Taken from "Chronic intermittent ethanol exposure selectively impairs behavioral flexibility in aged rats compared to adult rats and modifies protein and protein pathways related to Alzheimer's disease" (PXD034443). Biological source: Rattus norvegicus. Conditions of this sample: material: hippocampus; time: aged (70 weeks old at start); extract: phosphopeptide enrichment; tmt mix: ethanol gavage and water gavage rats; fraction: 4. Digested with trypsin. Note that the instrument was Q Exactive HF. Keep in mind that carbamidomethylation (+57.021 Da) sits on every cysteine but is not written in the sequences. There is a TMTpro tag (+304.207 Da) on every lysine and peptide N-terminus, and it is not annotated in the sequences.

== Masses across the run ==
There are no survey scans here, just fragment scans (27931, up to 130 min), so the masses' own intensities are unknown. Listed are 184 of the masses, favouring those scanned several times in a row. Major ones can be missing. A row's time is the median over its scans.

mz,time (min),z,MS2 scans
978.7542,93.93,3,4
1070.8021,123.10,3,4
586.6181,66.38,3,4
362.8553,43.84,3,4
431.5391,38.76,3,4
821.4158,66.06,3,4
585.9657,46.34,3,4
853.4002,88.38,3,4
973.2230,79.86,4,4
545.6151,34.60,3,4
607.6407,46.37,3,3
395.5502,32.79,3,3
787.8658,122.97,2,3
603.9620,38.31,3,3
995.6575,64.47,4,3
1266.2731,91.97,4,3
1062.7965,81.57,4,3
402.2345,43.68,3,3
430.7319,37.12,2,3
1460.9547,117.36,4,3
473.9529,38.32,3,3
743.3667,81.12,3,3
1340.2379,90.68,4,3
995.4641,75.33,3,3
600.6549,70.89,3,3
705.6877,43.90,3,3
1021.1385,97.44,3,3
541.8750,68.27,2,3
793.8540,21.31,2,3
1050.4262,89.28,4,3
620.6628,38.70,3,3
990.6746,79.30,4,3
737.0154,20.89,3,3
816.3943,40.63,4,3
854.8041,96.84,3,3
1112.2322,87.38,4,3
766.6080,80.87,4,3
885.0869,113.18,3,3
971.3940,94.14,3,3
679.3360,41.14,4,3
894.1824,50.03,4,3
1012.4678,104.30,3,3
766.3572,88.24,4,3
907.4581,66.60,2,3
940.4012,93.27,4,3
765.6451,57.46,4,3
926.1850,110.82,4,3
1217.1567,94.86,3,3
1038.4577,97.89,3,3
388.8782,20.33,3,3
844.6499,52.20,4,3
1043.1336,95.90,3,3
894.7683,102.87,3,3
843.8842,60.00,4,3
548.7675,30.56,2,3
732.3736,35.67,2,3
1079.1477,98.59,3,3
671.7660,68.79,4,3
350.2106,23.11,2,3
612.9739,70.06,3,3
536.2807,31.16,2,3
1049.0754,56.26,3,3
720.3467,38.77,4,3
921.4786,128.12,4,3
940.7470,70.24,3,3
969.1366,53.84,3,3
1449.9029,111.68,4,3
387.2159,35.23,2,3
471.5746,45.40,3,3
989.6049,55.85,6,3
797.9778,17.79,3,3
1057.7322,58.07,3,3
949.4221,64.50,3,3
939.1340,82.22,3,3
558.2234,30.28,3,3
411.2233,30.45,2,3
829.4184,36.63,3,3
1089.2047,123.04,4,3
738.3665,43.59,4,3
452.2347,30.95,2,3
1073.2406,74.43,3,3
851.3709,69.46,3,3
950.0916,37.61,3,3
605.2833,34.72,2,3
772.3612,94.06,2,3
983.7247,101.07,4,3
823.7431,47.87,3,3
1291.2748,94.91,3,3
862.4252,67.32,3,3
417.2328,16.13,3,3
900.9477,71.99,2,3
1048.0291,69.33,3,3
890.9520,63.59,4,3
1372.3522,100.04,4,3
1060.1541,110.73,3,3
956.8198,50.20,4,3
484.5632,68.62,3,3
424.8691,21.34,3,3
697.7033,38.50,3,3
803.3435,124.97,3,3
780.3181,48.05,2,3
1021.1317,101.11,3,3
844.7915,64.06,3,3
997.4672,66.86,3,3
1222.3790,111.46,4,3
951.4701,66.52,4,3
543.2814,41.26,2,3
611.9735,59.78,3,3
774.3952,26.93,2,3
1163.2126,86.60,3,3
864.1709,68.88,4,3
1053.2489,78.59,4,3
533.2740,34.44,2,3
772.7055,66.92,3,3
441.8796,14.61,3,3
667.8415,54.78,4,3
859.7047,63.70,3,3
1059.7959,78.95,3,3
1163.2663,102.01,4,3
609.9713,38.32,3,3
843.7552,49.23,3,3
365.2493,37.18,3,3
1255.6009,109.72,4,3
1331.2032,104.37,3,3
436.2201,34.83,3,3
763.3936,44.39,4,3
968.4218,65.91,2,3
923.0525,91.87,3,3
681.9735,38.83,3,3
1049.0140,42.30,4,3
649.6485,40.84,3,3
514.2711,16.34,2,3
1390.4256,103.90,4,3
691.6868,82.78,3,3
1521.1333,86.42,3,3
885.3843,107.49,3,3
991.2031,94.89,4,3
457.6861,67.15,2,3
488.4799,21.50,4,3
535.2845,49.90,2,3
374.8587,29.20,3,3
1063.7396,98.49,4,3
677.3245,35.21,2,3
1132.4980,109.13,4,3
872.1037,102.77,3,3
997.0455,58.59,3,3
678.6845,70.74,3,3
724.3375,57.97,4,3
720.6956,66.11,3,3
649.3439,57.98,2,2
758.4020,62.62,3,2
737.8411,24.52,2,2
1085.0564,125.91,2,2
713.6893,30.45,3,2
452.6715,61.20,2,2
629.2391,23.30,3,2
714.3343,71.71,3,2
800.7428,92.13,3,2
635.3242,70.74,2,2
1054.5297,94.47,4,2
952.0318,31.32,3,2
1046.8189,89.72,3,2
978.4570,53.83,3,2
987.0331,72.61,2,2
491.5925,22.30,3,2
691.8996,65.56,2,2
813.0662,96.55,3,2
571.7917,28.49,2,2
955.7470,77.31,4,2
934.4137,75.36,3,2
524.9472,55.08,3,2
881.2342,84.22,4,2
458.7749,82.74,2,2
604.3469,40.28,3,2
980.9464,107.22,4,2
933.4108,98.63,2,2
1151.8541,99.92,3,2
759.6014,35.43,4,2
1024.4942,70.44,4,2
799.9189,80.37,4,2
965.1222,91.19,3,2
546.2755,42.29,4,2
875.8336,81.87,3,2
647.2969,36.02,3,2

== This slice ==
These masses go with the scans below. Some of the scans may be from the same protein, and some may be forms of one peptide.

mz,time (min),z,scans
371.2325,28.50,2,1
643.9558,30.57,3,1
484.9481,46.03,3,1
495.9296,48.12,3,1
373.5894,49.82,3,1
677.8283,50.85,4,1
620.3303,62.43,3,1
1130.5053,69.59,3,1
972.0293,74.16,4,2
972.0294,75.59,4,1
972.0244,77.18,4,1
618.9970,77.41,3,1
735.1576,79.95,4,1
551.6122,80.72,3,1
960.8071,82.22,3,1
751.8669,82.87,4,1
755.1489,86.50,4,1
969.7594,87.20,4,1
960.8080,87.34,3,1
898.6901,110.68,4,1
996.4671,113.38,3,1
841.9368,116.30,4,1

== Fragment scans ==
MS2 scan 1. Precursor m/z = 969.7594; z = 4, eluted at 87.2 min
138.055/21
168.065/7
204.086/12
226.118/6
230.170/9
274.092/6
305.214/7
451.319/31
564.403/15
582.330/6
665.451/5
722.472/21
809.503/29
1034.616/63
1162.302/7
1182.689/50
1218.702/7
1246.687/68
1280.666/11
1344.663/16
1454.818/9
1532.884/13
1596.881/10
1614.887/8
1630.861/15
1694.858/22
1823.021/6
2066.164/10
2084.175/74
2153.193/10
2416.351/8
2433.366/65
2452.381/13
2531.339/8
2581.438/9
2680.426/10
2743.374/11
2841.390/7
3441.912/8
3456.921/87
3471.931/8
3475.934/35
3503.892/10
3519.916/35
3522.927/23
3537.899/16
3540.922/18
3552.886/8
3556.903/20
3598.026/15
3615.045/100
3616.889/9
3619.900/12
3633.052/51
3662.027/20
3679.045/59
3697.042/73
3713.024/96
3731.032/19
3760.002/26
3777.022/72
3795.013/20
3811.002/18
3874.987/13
Ion assignments:
mz,ion
451.319,y1 +K
564.403,y2 +L
665.451,y3 +T
722.472,y4 +G
809.503,y5 +S
1034.616,y7 +PQ
2084.175,y16
582.330,b7^2
1344.663,b8 +T[+79.9663]
2066.164,y16-18
2153.193,y17-98
1246.687,b8-98
1280.666,b8-64
1694.858,b12-98
305.214,intact tag
ID: M[+15.9949]NQLLSRT[+79.9663]PALS[+79.9663]PQRPLTTQQPQSGTLK
Assignment confidence: fair, 75%
Other candidates: M[+15.9949]NQLLS[+79.9663]RTPALS[+79.9663]PQRPLTTQQPQSGTLK (speculative, 10%)

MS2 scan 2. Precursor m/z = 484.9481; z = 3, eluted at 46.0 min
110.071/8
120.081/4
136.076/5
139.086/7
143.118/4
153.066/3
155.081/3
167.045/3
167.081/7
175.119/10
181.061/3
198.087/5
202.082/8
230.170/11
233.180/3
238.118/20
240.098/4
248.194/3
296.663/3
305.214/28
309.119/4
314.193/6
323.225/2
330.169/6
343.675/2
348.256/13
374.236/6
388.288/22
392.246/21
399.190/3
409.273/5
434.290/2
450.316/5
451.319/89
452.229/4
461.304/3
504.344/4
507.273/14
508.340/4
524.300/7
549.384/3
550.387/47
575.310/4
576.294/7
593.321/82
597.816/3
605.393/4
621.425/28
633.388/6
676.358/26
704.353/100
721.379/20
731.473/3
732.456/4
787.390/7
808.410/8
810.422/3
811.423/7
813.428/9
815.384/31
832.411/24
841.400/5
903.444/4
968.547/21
Ion assignments:
mz,ion
451.319,y1 +K
550.387,y2 +V
621.425,y3 +A
392.246,b1 +S
507.273,b2 +D
576.294,b3 +S[-18.0106]
704.353,b4 +Q
832.411,b5 +Q
903.444,b6 +A
434.290,y1-17
731.473,y4-18
732.456,y4-17
815.384,b5-17
676.358,a4
198.087,internal S[-18.0106]Q
305.214,intact tag
ID: SDS[-18.0106]QQAVK
Assignment confidence: good, 90%
Other candidates: none close

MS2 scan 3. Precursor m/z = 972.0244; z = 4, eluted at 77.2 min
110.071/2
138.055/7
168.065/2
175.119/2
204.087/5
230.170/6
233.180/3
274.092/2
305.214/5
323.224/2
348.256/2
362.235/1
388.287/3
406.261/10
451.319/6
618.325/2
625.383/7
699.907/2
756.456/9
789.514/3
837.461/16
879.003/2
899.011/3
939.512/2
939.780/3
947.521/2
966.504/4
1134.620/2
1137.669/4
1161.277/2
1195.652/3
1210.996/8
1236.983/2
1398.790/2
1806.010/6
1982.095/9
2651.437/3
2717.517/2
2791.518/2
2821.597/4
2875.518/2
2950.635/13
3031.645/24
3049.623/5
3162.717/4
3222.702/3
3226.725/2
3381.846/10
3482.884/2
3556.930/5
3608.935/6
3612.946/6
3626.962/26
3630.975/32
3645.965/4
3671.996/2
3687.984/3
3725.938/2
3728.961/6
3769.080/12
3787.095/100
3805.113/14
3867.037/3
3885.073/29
Ion assignments:
mz,ion
451.319,y1 +K
625.383,y3 +SS
837.461,y5 +PD
966.504,y6 +E
699.907,y7^2 +K
756.456,y8^2 +L
879.003,y11^2 +SGT
1982.095,y13 +PQ
3031.645,y22
406.261,b1 +T
618.325,b8^2
3381.846,y26-98
1137.669,b8-98
1806.010,b14-98
2821.597,b21-98
2950.635,b22-98
3162.717,b24-98
3885.073,precursor
305.214,intact tag
ID: TPALS[+79.9663]PQRPLTTQQPQSGTLKEPDSSK
Assignment confidence: good, 90%
Other candidates: none close

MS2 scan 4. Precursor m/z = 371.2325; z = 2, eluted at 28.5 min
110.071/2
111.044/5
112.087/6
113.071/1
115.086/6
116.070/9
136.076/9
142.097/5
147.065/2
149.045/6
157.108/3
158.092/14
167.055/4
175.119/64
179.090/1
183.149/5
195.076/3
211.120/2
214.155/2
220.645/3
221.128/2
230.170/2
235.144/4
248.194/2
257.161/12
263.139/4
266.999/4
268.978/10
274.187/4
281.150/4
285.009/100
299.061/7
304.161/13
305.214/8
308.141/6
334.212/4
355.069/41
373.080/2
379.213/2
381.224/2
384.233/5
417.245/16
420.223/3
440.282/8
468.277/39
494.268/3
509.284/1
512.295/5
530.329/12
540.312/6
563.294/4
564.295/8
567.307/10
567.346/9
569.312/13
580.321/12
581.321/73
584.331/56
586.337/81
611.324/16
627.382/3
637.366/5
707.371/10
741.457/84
Ion assignments: no ion series assigned
ID: no reliable match

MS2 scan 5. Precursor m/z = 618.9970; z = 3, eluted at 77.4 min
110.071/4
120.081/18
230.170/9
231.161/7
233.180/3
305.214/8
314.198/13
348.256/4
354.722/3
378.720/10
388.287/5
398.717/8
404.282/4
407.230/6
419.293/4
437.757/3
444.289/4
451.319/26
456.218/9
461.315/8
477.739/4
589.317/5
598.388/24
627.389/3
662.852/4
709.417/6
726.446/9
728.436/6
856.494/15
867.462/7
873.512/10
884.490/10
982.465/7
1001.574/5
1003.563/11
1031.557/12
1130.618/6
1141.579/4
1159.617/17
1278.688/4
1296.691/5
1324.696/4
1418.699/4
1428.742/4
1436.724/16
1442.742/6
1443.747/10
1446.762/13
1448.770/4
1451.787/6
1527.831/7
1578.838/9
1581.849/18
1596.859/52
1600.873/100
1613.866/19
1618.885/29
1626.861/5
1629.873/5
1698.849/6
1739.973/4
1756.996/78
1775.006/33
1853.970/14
Ion assignments:
mz,ion
451.319,y1 +K
598.388,y2 +F
726.446,y3 +Q
873.512,y4 +F
1001.574,y6 +GA
1130.618,y7 +E
461.315,b1 +R
231.161,b1^2
456.218,b5^2
982.465,b6 +A
709.417,y3-17
856.494,y4-17
1296.691,y9-98
627.389,b3-98
314.198,b3-98^2
378.720,b4-98^2
407.230,b5-98^2
884.490,b6-98
1031.557,b7-98
1159.617,b8-98
120.081,imm(F)
305.214,intact tag
ID: RPS[+79.9663]EGAFQFK
Assignment confidence: firm, 99%
Other candidates: none close

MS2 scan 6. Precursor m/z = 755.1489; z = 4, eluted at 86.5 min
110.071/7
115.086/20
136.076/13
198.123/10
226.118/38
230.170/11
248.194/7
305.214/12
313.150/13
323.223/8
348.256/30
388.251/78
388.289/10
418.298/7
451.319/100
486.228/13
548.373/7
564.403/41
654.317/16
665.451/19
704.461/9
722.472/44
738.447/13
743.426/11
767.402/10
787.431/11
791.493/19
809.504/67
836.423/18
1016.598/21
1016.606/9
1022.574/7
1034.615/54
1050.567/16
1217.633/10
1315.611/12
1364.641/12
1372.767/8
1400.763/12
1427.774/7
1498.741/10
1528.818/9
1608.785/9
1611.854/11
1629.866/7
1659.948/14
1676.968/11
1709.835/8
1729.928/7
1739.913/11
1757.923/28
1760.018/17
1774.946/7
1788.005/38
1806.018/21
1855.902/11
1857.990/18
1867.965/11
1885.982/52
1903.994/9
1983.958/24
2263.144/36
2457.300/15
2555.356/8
Ion assignments:
mz,ion
451.319,y1 +K
564.403,y2 +L
665.451,y3 +T
722.472,y4 +G
809.504,y5 +S
1034.615,y7 +PQ
486.228,b1 +T[+79.9663]
654.317,b3 +PA
767.402,b4 +L
1315.611,b8
1855.902,b13
1983.958,b14 +Q
704.461,y4-18
791.493,y5-18
1016.606,y7-18
836.423,b5-98
1217.633,b8-98
1427.774,b10-98
1528.818,b11-98
1608.785,b11-18
1629.866,b12-98
1709.835,b12-18
1757.923,b13-98
1885.982,b14-98
198.123,internal PQ-28
226.118,internal PQ
313.150,internal PQS
305.214,intact tag
ID: T[+79.9663]PALS[+79.9663]PQRPLTTQQPQSGTLK
Assignment confidence: firm, 99%
Other candidates: none close

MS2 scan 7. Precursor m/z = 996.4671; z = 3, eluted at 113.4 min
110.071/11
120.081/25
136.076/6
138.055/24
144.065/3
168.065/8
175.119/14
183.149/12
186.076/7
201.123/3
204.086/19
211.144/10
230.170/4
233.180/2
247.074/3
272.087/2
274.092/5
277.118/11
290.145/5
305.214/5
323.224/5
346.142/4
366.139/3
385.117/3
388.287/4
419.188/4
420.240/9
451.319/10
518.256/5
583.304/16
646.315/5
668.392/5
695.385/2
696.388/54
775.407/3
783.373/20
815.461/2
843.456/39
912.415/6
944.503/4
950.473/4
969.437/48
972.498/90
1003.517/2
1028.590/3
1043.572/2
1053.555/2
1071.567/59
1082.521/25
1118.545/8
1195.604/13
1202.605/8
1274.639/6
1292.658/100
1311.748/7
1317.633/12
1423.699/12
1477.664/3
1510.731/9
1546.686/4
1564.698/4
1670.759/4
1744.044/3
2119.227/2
Ion assignments:
mz,ion
175.119,y1 +R
290.145,y2 +D
419.188,y3 +E
518.256,y4 +V
646.315,y5 +Q
783.373,y6 +H
912.415,y7 +E
969.437,y8 +G
1082.521,y9 +I
1195.604,y10 +L
1292.658,y11 +P
1423.699,y12 +M
1510.731,y13 +S
1670.759,y14 +C
420.240,b1 +D
583.304,b2 +Y
696.388,b3 +I
843.456,b4 +F
972.498,b5 +E
1071.567,b6 +V
1202.605,b7 +M
1317.633,b8 +D
1477.664,b9 +C
1564.698,b10 +S
1274.639,y11-18
1053.555,b6-18
1546.686,b10-18
668.392,a3
815.461,a4
944.503,a5
1043.572,a6
183.149,internal PL-28
211.144,internal PL
247.074,internal MD
277.118,internal FE
346.142,internal VMD
110.071,imm(H)
120.081,imm(F)
136.076,imm(Y)
305.214,intact tag
ID: DYIFEVMDCSMPLIGEHQVEDR
Assignment confidence: firm, 99%
Other candidates: none close

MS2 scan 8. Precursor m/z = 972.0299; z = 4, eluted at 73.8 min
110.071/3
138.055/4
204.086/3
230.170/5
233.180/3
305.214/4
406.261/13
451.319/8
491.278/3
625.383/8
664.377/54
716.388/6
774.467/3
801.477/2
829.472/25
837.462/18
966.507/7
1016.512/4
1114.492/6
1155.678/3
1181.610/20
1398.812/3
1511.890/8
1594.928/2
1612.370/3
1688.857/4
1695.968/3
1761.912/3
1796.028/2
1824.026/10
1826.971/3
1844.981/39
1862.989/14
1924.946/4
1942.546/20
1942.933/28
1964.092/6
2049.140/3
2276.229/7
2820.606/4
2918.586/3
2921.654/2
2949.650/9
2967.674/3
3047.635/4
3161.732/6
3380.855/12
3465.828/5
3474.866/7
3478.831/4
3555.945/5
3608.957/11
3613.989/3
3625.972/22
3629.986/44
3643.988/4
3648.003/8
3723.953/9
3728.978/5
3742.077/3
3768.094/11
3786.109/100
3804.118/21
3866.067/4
Ion assignments:
mz,ion
451.319,y1 +K
625.383,y3 +SS
837.462,y5 +PD
966.507,y6 +E
1398.812,y7 +K
1511.890,y8 +L
406.261,b1 +T
774.467,b5
1155.678,b8 +PQR
1695.968,b13
1824.026,b14 +Q
2049.140,b16 +PQ
1594.928,y9-98
1964.092,y13-98
2276.229,b19-98
1796.028,a14
305.214,intact tag
ID: TPALSPQRPLTTQQPQSGT[+79.9663]LKEPDSSK
Assignment confidence: tentative, 45%
Other candidates: TPALSPQRPLTTQQPQS[+79.9663]GTLKEPDSSK (tentative, 45%)

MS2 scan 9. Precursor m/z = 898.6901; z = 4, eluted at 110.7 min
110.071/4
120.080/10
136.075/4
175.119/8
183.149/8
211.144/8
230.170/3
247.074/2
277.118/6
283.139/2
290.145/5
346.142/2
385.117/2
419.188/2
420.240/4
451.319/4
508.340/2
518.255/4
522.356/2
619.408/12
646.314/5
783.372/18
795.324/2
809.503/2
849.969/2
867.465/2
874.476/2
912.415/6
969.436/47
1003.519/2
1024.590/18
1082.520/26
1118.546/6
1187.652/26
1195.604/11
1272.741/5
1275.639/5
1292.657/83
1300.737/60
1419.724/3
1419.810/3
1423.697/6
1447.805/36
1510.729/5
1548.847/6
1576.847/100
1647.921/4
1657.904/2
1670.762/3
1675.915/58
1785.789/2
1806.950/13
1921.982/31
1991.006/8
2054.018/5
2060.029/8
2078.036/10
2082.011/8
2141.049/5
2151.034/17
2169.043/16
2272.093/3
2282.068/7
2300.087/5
Relative to scan 7, the neutral mass is about 604.35 Da heavier. Shared peaks include scan 7's y7, y8, y9, y10, y11, y12, y13 and y14. Moved by the same mass: that scan's b2 to 1187.652 (b5 here), b3 to 1300.737 (b6 here), b4 to 1447.805 (b7 here), b5 to 1576.847 (b8 here), b6 to 1675.915 (b9 here).
Ion assignments:
mz,ion
175.119,y1 +R
290.145,y2 +D
419.188,y3 +E
518.255,y4 +V
646.314,y5 +Q
783.372,y6 +H
912.415,y7 +E
969.436,y8 +G
1082.520,y9 +I
1195.604,y10 +L
1292.657,y11 +P
1423.697,y12 +M
1510.729,y13 +S
1670.762,y14 +C
1785.789,y15 +D
420.240,b1 +D
1024.590,b4 +GKD
1187.652,b5 +Y
1300.737,b6 +I
1447.805,b7 +F
1576.847,b8 +E
1675.915,b9 +V
1806.950,b10 +M
1921.982,b11 +D
2082.011,b12 +C
2169.043,b13 +S
2300.087,b14 +M
1275.639,y11-17
1657.904,b9-18
2151.034,b13-18
2282.068,b14-18
1272.741,a6
1419.810,a7
1548.847,a8
1647.921,a9
2054.018,a12
2141.049,a13
2272.093,a14
183.149,internal PL-28
211.144,internal PL
247.074,internal MD
277.118,internal FE
346.142,internal VMD
110.071,imm(H)
120.080,imm(F)
136.075,imm(Y)
ID: DGKDYIFEVMDCSMPLIGEHQVEDR
Assignment confidence: firm, 99%
Other candidates: none close

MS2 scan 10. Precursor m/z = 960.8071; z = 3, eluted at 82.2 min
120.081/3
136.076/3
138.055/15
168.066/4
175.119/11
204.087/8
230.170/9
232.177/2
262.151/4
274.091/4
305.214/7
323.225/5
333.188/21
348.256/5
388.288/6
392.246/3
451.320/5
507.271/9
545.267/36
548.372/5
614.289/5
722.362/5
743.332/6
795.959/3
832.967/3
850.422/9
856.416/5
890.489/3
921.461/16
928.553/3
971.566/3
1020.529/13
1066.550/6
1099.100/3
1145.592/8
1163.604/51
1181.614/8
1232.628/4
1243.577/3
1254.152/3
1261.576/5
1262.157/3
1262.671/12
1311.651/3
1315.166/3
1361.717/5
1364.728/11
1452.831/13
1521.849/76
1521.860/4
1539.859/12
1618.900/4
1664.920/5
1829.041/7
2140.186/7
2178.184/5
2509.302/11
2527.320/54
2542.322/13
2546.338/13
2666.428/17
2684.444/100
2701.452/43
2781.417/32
Ion assignments:
mz,ion
175.119,y1 +R
262.151,y2 +S
333.188,y3 +A
545.267,y5 +PD
1261.576,y11
392.246,b1 +S
507.271,b2 +D
722.362,b4 +SQ
850.422,b5 +Q
921.461,b6 +A
1020.529,b7 +V
1452.831,b8 +K
614.289,y6-98
743.332,y7-98
856.416,y8-98
1066.550,y10-98
1163.604,y11-98
1243.577,y11-18
1521.849,b9-98
1618.900,b10-98
1829.041,b12-98
971.566,b13-98^2
305.214,intact tag
ID: SDSQQAVKS[+79.9663]PPLLES[+79.9663]PDASR
Assignment confidence: firm, 99%
Other candidates: none close

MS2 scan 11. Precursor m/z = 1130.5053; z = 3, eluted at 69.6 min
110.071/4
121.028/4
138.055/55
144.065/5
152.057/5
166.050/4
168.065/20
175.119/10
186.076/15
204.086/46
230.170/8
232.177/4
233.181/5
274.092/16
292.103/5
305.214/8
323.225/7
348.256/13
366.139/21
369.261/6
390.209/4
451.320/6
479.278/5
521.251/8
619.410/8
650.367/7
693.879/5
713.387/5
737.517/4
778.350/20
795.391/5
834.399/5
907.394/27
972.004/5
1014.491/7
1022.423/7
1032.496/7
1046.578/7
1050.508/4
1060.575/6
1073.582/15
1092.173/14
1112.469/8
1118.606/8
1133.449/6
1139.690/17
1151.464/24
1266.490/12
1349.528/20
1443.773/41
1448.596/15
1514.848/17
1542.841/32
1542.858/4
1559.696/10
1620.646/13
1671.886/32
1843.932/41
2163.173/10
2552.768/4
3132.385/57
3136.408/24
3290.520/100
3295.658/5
Ion assignments:
mz,ion
175.119,y1 +R
390.209,y3 +SQ
521.251,y4 +M
778.350,y7 +GAE
907.394,y8 +E
1022.423,y9 +D
1151.464,y10 +E
1266.490,y11 +D
737.517,b1 +K
369.261,b1^2
1133.449,y10-18
1349.528,y12-98
1448.596,y13-98
1620.646,y15-98
713.387,b8-17^2
305.214,intact tag
ID: KLSSNCSGVEGDVT[+79.9663]DEDEGAEMSQR with an M+1 precursor
Assignment confidence: good, 95%
Other candidates: none close

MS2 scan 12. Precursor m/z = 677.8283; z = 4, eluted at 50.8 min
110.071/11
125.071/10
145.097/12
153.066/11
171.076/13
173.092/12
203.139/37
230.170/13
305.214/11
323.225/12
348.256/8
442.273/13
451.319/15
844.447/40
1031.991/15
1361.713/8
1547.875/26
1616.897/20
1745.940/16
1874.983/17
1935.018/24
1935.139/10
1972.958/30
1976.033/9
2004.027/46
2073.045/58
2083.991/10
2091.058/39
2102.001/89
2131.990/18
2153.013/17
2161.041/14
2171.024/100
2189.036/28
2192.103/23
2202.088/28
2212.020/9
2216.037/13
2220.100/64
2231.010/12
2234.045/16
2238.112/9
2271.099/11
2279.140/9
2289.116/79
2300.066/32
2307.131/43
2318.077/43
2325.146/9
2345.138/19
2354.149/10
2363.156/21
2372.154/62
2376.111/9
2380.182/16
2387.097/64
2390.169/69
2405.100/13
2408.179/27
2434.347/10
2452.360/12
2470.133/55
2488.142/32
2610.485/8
Ion assignments:
mz,ion
203.139,y2 +AL
442.273,b1 +H
844.447,b5
1547.875,b8 +KRD
1972.958,b11 +S[+79.9663]EE
2102.001,b12 +E
2189.036,b13 +S
2318.077,b14 +E
2405.100,b15 +S
1616.897,b9-98
1745.940,b10-98
1874.983,b11-98
2004.027,b12-98
2083.991,b12-18
2091.058,b13-98
2171.024,b13-18
2220.100,b14-98
2300.066,b14-18
2307.131,b15-98
2387.097,b15-18
2408.179,b16-98
2488.142,b16-18
2161.041,a13
145.097,internal TA-28
173.092,internal TA
110.071,imm(H)
305.214,intact tag
ID: HSVTDKRDS[+79.9663]EEESESTAL
Assignment confidence: fair, 65%
Other candidates: HSVTDKRDSEEES[+79.9663]ESTAL (speculative, 20%); HSVTDKRDSEEESES[+79.9663]TAL (speculative, 5%)

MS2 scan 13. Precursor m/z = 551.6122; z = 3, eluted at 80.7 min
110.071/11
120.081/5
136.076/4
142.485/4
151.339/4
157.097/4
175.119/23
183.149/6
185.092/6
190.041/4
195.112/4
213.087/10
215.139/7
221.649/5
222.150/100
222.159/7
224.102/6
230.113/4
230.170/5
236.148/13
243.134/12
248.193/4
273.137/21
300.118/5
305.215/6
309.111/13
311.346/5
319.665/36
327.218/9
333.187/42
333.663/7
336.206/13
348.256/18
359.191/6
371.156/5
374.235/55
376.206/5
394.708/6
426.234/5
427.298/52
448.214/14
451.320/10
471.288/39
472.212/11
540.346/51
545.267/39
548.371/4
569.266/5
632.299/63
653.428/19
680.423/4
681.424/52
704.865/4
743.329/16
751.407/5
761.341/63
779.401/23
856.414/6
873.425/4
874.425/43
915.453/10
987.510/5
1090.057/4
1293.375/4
Relative to scan 10, the neutral mass is about 1227.58 Da lighter. Recurring here: that scan's y1, y3 and y5.
Ion assignments:
mz,ion
175.119,y1 +R
333.187,y3 +AS
448.214,y4 +D
545.267,y5 +P
273.137,y5^2
632.299,y6 +S
761.341,y7 +E
874.425,y8 +L
987.510,y9 +L
472.212,b1 +S[+79.9663]
569.266,b2 +P
779.401,b4 +PL
743.329,y7-18
856.414,y8-18
471.288,b2-98
681.424,b4-98
751.407,a4
157.097,internal SP-28
185.092,internal SP
195.112,internal PP
213.087,internal PD
215.139,internal LE-28
243.134,internal LE
300.118,internal SPD
371.156,internal SPDA
305.215,intact tag
ID: S[+79.9663]PPLLESPDASR
Assignment confidence: firm, 99%
Other candidates: none close

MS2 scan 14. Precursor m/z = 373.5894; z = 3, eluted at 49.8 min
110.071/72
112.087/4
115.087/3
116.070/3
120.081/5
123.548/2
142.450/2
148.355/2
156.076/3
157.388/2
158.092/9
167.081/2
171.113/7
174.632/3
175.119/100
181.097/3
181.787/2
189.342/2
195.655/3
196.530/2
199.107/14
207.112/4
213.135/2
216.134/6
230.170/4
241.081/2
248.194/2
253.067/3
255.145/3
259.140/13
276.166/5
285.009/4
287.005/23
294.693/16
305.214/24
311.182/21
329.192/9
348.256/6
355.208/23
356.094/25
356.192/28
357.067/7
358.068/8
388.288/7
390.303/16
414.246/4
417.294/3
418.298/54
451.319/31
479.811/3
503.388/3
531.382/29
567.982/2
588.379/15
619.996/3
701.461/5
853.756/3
Ion assignments: no ion series assigned
ID: unidentified

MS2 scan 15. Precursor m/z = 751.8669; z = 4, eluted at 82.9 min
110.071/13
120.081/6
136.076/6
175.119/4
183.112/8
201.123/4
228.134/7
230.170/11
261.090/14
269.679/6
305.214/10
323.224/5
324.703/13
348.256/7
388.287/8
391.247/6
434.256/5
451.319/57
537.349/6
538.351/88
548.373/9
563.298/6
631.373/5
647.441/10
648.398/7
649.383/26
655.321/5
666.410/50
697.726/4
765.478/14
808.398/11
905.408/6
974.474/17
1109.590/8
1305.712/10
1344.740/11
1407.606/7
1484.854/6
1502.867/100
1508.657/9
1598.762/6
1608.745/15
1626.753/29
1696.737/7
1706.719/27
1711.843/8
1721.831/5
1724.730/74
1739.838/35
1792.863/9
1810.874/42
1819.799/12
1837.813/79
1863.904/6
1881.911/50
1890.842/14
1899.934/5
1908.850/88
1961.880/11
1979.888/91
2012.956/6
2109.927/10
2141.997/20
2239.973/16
Ion assignments:
mz,ion
451.319,y1 +K
538.351,y2 +S
269.679,y2^2
666.410,y3 +Q
765.478,y4 +V
434.256,b1 +E
563.298,b2 +E
808.398,b5 +STG
1407.606,b10
1508.657,b11 +T
1724.730,b13 +SE
1837.813,b14 +L
1908.850,b15 +A
1979.888,b16 +A
2239.973,b18 +ME
648.398,y3-18
649.383,y3-17
324.703,y3-18^2
974.474,b7-98
655.321,b10-98^2
1626.753,b13-98
1706.719,b13-18
1739.838,b14-98
1819.799,b14-18
1810.874,b15-98
1890.842,b15-18
1881.911,b16-98
1961.880,b16-18
2012.956,b17-98
2141.997,b18-98
1696.737,a13
228.134,internal VQ
261.090,internal ME
110.071,imm(H)
305.214,intact tag
ID: EESTGPS[+79.9663]PTHTSELAAMEVQSK
Assignment confidence: fair, 80%
Other candidates: EES[+79.9663]TGPSPTHTSELAAMEVQSK (speculative, 10%); EEST[+79.9663]GPSPTHTSELAAMEVQSK (speculative, 5%)

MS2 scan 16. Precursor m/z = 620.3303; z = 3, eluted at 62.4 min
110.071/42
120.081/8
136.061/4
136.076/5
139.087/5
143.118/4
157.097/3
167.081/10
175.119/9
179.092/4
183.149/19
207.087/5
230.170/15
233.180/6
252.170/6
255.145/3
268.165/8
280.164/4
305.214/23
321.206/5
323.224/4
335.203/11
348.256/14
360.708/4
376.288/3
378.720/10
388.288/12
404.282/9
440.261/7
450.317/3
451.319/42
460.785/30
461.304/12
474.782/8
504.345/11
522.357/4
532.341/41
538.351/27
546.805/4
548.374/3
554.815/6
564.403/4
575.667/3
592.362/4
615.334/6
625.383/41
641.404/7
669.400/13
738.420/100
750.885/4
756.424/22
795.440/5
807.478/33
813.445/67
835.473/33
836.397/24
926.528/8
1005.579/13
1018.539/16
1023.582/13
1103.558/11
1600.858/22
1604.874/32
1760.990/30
Ion assignments:
mz,ion
451.319,y1 +K
538.351,y2 +S
625.383,y3 +S
756.424,y4 +M
378.720,y4^2
813.445,y5 +G
926.528,y6 +I
1023.582,y7 +P
404.282,b1 +V
461.304,b2 +G
532.341,b3 +A
669.400,b4 +H
335.203,b4^2
836.397,b5 +S[+79.9663]
1103.558,b8 +PIG
795.440,y5-18
546.805,y8-98^2
615.334,y9-98^2
738.420,b5-98
835.473,b6-98
474.782,b7-98^2
1005.579,b8-98
376.288,a1
504.345,a3
641.404,a4
268.165,internal PIG
110.071,imm(H)
305.214,intact tag
ID: VGAHS[+79.9663]PIGMSSK
Assignment confidence: firm, 99%
Other candidates: none close

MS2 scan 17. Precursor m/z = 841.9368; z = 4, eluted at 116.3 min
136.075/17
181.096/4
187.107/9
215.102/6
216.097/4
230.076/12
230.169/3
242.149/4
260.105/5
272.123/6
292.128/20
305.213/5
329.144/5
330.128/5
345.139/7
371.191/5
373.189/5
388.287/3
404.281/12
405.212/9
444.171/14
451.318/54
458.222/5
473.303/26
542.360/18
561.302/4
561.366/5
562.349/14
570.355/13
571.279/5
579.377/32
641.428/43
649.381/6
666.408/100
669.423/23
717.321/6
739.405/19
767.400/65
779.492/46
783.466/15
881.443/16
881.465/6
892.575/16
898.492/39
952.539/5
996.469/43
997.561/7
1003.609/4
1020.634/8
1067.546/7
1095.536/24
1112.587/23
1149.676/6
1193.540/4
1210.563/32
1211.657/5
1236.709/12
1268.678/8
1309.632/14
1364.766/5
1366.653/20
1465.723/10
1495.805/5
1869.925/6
Ion assignments:
mz,ion
451.318,y1 +K
579.377,y2 +Q
666.408,y3 +S
779.492,y4 +L
892.575,y5 +L
1020.634,y6 +Q
1149.676,y7 +E
1236.709,y8 +S
1364.766,y9 +Q
1495.805,y10 +M
404.281,b1 +V
571.279,b2 +S[+79.9663]
767.400,b4 +PV
881.443,b5 +N
996.469,b6 +D
1095.536,b7 +V
1210.563,b8 +D
1309.632,b9 +V
1366.653,b10 +G
1465.723,b11 +V
1869.925,b14 +YQL
561.366,y2-18
562.349,y2-17
649.381,y3-17
1003.609,y6-17
739.405,y10-18^2
473.303,b2-98
570.355,b3-98
669.423,b4-98
783.466,b5-98
898.492,b6-98
997.561,b7-98
1112.587,b8-98
1193.540,b8-17
1211.657,b9-98
1268.678,b10-98
1067.546,a7
187.107,internal DV-28
215.102,internal DV
216.097,internal QS
230.076,internal ND
242.149,internal QL
260.105,internal MQ
272.123,internal DVG
292.128,internal YQ
329.144,internal VND
330.128,internal DVD
345.139,internal QSE
371.191,internal EQL
373.189,internal QLM
405.212,internal YQL
444.171,internal NDVD
458.222,internal SEQL
136.075,imm(Y)
305.213,intact tag
ID: VS[+79.9663]PVNDVDVGVYQLMQSEQLLSQK
Assignment confidence: firm, 99%
Other candidates: none close

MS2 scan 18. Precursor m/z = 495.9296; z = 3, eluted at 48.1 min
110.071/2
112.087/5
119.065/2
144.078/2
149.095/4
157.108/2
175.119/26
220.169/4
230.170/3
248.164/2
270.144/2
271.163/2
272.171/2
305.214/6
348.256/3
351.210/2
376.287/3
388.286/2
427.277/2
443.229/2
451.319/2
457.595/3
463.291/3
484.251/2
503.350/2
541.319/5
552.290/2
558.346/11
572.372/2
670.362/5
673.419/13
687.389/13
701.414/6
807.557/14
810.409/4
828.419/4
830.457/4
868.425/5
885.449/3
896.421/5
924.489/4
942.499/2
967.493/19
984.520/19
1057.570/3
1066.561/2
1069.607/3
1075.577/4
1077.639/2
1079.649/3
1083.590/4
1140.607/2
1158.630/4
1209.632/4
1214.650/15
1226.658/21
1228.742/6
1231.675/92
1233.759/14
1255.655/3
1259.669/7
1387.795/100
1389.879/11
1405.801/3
Ion assignments:
mz,ion
175.119,y1 +R
558.346,y4 +NLR
687.389,y5 +E
503.350,b2 +VV
157.108,y1-18
427.277,y3-17
541.319,y4-17
271.163,y4-17^2
885.449,y7-98
443.229,y7-98^2
984.520,y8-98
572.372,b3-98
701.414,b4-98
830.457,b5-98
376.287,a1
112.087,imm(R-17)
305.214,intact tag
ID: VVS[+79.9663]EENLRR
Assignment confidence: firm, 99%
Other candidates: none close

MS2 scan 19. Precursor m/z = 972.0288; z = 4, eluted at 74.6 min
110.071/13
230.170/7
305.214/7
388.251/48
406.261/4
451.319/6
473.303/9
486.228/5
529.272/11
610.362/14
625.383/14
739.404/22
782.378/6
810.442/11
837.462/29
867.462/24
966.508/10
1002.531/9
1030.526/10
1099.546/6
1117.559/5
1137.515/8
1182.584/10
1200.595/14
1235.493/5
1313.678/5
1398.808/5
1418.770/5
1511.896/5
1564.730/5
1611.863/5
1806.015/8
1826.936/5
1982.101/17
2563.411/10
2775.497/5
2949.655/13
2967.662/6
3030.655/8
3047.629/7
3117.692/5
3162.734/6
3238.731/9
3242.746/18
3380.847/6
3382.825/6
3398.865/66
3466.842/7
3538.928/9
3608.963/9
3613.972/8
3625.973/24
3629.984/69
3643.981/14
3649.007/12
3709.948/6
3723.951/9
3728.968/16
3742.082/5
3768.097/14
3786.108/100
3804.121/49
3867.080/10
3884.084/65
The same precursor as scan 3, but 3 min earlier. A modification may sit on another residue here, which would move the fragments between the two sites. The peaks in common include that scan's y1, y3, y5, y6 and y13.
Ion assignments:
mz,ion
451.319,y1 +K
625.383,y3 +SS
837.462,y5 +PD
966.508,y6 +E
1398.808,y7 +K
1511.896,y8 +L
1982.101,y13
486.228,b1 +T[+79.9663]
3382.825,y26-17
1806.015,b14-98
3162.734,b24-98
305.214,intact tag
ID: T[+79.9663]PALSPQRPLTTQQPQSGTLKEPDSSK
Assignment confidence: tentative, 60%
Other candidates: TPALS[+79.9663]PQRPLTTQQPQSGTLKEPDSSK (speculative, 25%)

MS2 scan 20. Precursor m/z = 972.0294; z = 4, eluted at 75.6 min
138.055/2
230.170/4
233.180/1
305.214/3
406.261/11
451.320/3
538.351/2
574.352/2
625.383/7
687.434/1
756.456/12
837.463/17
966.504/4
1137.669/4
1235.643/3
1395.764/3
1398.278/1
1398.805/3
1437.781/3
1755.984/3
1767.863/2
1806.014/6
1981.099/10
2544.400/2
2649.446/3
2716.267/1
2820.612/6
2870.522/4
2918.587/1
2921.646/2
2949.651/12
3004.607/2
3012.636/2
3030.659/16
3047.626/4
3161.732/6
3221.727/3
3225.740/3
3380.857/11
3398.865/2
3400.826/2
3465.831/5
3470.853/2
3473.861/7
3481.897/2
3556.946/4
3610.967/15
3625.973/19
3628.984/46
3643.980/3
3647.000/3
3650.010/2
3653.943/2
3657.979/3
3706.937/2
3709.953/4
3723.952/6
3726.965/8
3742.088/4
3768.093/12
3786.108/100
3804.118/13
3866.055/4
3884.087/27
The same precursor as scan 3, but 2 min earlier. The peaks in common include that scan's b1, y1, y3, y5 and y6.
Ion assignments:
mz,ion
451.320,y1 +K
538.351,y2 +S
625.383,y3 +S
837.463,y5 +PD
966.504,y6 +E
1398.805,y7 +K
406.261,b1 +T
574.352,b3 +PA
687.434,b4 +L
1235.643,b8
1137.669,b8-98
1806.014,b14-98
305.214,intact tag
ID: TPALS[+79.9663]PQRPLTTQQPQSGTLKEPDSSK
Assignment confidence: good, 90%
Other candidates: none close

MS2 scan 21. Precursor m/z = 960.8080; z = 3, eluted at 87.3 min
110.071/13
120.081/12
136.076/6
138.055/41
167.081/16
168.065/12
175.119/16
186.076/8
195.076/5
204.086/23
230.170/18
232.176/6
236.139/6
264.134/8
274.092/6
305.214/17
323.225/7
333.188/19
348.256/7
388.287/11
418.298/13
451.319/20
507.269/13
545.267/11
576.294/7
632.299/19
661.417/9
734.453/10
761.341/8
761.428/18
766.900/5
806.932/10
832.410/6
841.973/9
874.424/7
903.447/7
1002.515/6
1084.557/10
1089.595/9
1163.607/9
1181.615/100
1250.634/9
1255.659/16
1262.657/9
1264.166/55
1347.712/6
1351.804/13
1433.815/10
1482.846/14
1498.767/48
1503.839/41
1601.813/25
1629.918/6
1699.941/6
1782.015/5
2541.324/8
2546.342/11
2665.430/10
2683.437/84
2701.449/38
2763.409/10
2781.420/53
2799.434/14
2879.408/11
The same precursor as scan 10, but 5 min later. A modification may sit on another residue here, which would move the fragments between the two sites. Recurring here: that scan's b2, y1, y3 and y5.
Ion assignments:
mz,ion
175.119,y1 +R
333.188,y3 +AS
545.267,y5 +PD
632.299,y6 +S
761.341,y7 +E
874.424,y8 +L
1084.557,y10 +PL
1181.615,y11 +P
507.269,b2 +SD
766.900,b8^2
264.134,y5-18^2
1163.607,y11-18
1250.634,y12-98
841.973,y13-98^2
1782.015,y14-98
576.294,b3-98
832.410,b5-98
903.447,b6-98
1002.515,b7-98
1601.813,b9-98
305.214,intact tag
ID: SDS[+79.9663]QQAVKS[+79.9663]PPLLESPDASR
Assignment confidence: good, 95%
Other candidates: none close

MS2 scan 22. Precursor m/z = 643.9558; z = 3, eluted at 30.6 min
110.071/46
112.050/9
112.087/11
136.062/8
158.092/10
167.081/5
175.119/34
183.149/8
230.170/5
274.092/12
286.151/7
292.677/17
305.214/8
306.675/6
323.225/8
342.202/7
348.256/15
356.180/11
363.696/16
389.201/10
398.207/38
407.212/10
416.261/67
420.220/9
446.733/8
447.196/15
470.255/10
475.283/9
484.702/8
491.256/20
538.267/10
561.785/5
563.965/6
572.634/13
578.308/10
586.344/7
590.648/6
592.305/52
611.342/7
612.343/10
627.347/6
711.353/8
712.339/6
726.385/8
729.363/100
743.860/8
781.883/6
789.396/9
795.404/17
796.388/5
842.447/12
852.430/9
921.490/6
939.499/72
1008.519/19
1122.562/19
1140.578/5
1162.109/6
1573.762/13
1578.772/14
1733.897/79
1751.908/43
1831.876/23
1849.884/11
Ion assignments:
mz,ion
175.119,y1 +R
420.220,y4 +TGS
491.256,y5 +A
592.305,y6 +T
729.363,y7 +H
842.447,y8 +I
939.499,y9 +P
470.255,y9^2
158.092,y1-17
711.353,y7-18
712.339,y7-17
356.180,y7-18^2
921.490,y9-18
1008.519,y10-98
1122.562,y11-98
561.785,y11-98^2
475.283,b2-98
612.343,b3-98
306.675,b3-98^2
726.385,b4-98
363.696,b4-98^2
447.196,b5-98^2
110.071,imm(H)
112.087,imm(R-17)
305.214,intact tag
ID: S[+79.9663]THNS[+79.9663]PIHTATGSR
Assignment confidence: good, 85%
Other candidates: ST[+79.9663]HNS[+79.9663]PIHTATGSR (speculative, 15%)

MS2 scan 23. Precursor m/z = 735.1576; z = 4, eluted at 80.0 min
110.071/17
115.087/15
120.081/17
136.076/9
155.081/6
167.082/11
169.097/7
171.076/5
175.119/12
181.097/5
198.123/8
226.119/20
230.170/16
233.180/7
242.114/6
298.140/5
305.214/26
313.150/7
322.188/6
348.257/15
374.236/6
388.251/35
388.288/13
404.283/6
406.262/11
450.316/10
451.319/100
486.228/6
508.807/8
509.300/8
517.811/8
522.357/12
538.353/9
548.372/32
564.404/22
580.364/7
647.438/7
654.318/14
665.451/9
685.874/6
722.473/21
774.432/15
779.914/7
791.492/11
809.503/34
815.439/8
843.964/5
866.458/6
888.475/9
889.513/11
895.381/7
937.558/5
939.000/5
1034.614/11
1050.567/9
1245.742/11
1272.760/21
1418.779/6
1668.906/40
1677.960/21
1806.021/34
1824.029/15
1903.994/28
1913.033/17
Against scan 6, the neutral mass is about 79.97 Da lighter. Shared peaks include scan 6's b1, b3, y1, y2, y3, y4, y5 and y7. Moved by the same mass: scan 6's b14 to 1903.994.
Ion assignments:
mz,ion
451.319,y1 +K
564.404,y2 +L
665.451,y3 +T
722.473,y4 +G
809.503,y5 +S
937.558,y6 +Q
1034.614,y7 +P
517.811,y7^2
486.228,b1 +T[+79.9663]
654.318,b3 +PA
888.475,b13^2
1903.994,b14 +Q
647.438,y3-18
791.492,y5-18
508.807,y7-18^2
509.300,y7-17^2
815.439,b12-18^2
1677.960,b13-98
1806.021,b14-98
169.097,internal PA
198.123,internal PQ-28
226.119,internal PQ
313.150,internal SPQ
305.214,intact tag
ID: T[+79.9663]PALSPQRPLTTQQPQSGTLK
Assignment confidence: good, 90%
Other candidates: TPALS[+79.9663]PQRPLTTQQPQSGTLK (speculative, 5%)

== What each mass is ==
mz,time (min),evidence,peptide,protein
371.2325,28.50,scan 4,no label,-
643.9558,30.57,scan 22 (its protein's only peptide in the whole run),S[+79.9663]THNS[+79.9663]PIHTATGSR (site uncertain),C2cd5 (rests on one peptide)
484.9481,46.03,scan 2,SDS[-18.0106]QQAVK,Snx17
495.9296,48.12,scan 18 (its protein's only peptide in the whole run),VVS[+79.9663]EENLRR,Chic1 (rests on one peptide)
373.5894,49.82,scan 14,no label,-
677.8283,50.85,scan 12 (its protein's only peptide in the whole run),HSVTDKRDS[+79.9663]EEESESTAL (site uncertain),Arhgap44 (rests on one peptide)
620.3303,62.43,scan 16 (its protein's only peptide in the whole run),VGAHS[+79.9663]PIGMSSK,Evi5l (rests on one peptide)
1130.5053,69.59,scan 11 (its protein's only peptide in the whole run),KLSSNCSGVEGDVT[+79.9663]DEDEGAEMSQR with an M+1 precursor,Plcl2 (rests on one peptide)
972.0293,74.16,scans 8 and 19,T[+79.9663]PALSPQRPLTTQQPQSGTLKEPDSSK (site uncertain),Syn2
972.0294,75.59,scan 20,TPALS[+79.9663]PQRPLTTQQPQSGTLKEPDSSK,Syn2
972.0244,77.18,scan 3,TPALS[+79.9663]PQRPLTTQQPQSGTLKEPDSSK,Syn2
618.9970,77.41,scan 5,RPS[+79.9663]EGAFQFK,Unc80
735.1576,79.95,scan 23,T[+79.9663]PALSPQRPLTTQQPQSGTLK (site uncertain),Syn2
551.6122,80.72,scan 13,S[+79.9663]PPLLESPDASR,Snx17
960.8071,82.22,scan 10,SDSQQAVKS[+79.9663]PPLLES[+79.9663]PDASR,Snx17
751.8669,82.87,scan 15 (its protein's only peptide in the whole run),EESTGPS[+79.9663]PTHTSELAAMEVQSK (site uncertain),Snx15 (rests on one peptide)
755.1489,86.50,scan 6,T[+79.9663]PALS[+79.9663]PQRPLTTQQPQSGTLK,Syn2
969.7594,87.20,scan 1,M[+15.9949]NQLLSRT[+79.9663]PALS[+79.9663]PQRPLTTQQPQSGTLK (site uncertain),Syn2
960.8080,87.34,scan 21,SDS[+79.9663]QQAVKS[+79.9663]PPLLESPDASR,Snx17
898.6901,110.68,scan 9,DGKDYIFEVMDCSMPLIGEHQVEDR,Syn2
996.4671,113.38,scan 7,DYIFEVMDCSMPLIGEHQVEDR,Syn2
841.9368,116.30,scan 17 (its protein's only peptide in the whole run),VS[+79.9663]PVNDVDVGVYQLMQSEQLLSQK,Chmp7 (rests on one peptide)

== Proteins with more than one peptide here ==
- Scans 1, 3, 6, 7, 8, 9, 19, 20 and 23: 5 peptides of Synapsin-2 (Syn2, Q63537). These scans cover residues 380-404 and 415-448 of its 586 residues.
- Scans 2, 10, 13 and 21: 3 peptides of Sorting nexin-17 (Snx17, Q6AYS6). These scans cover residues 407-426 of its 470 residues.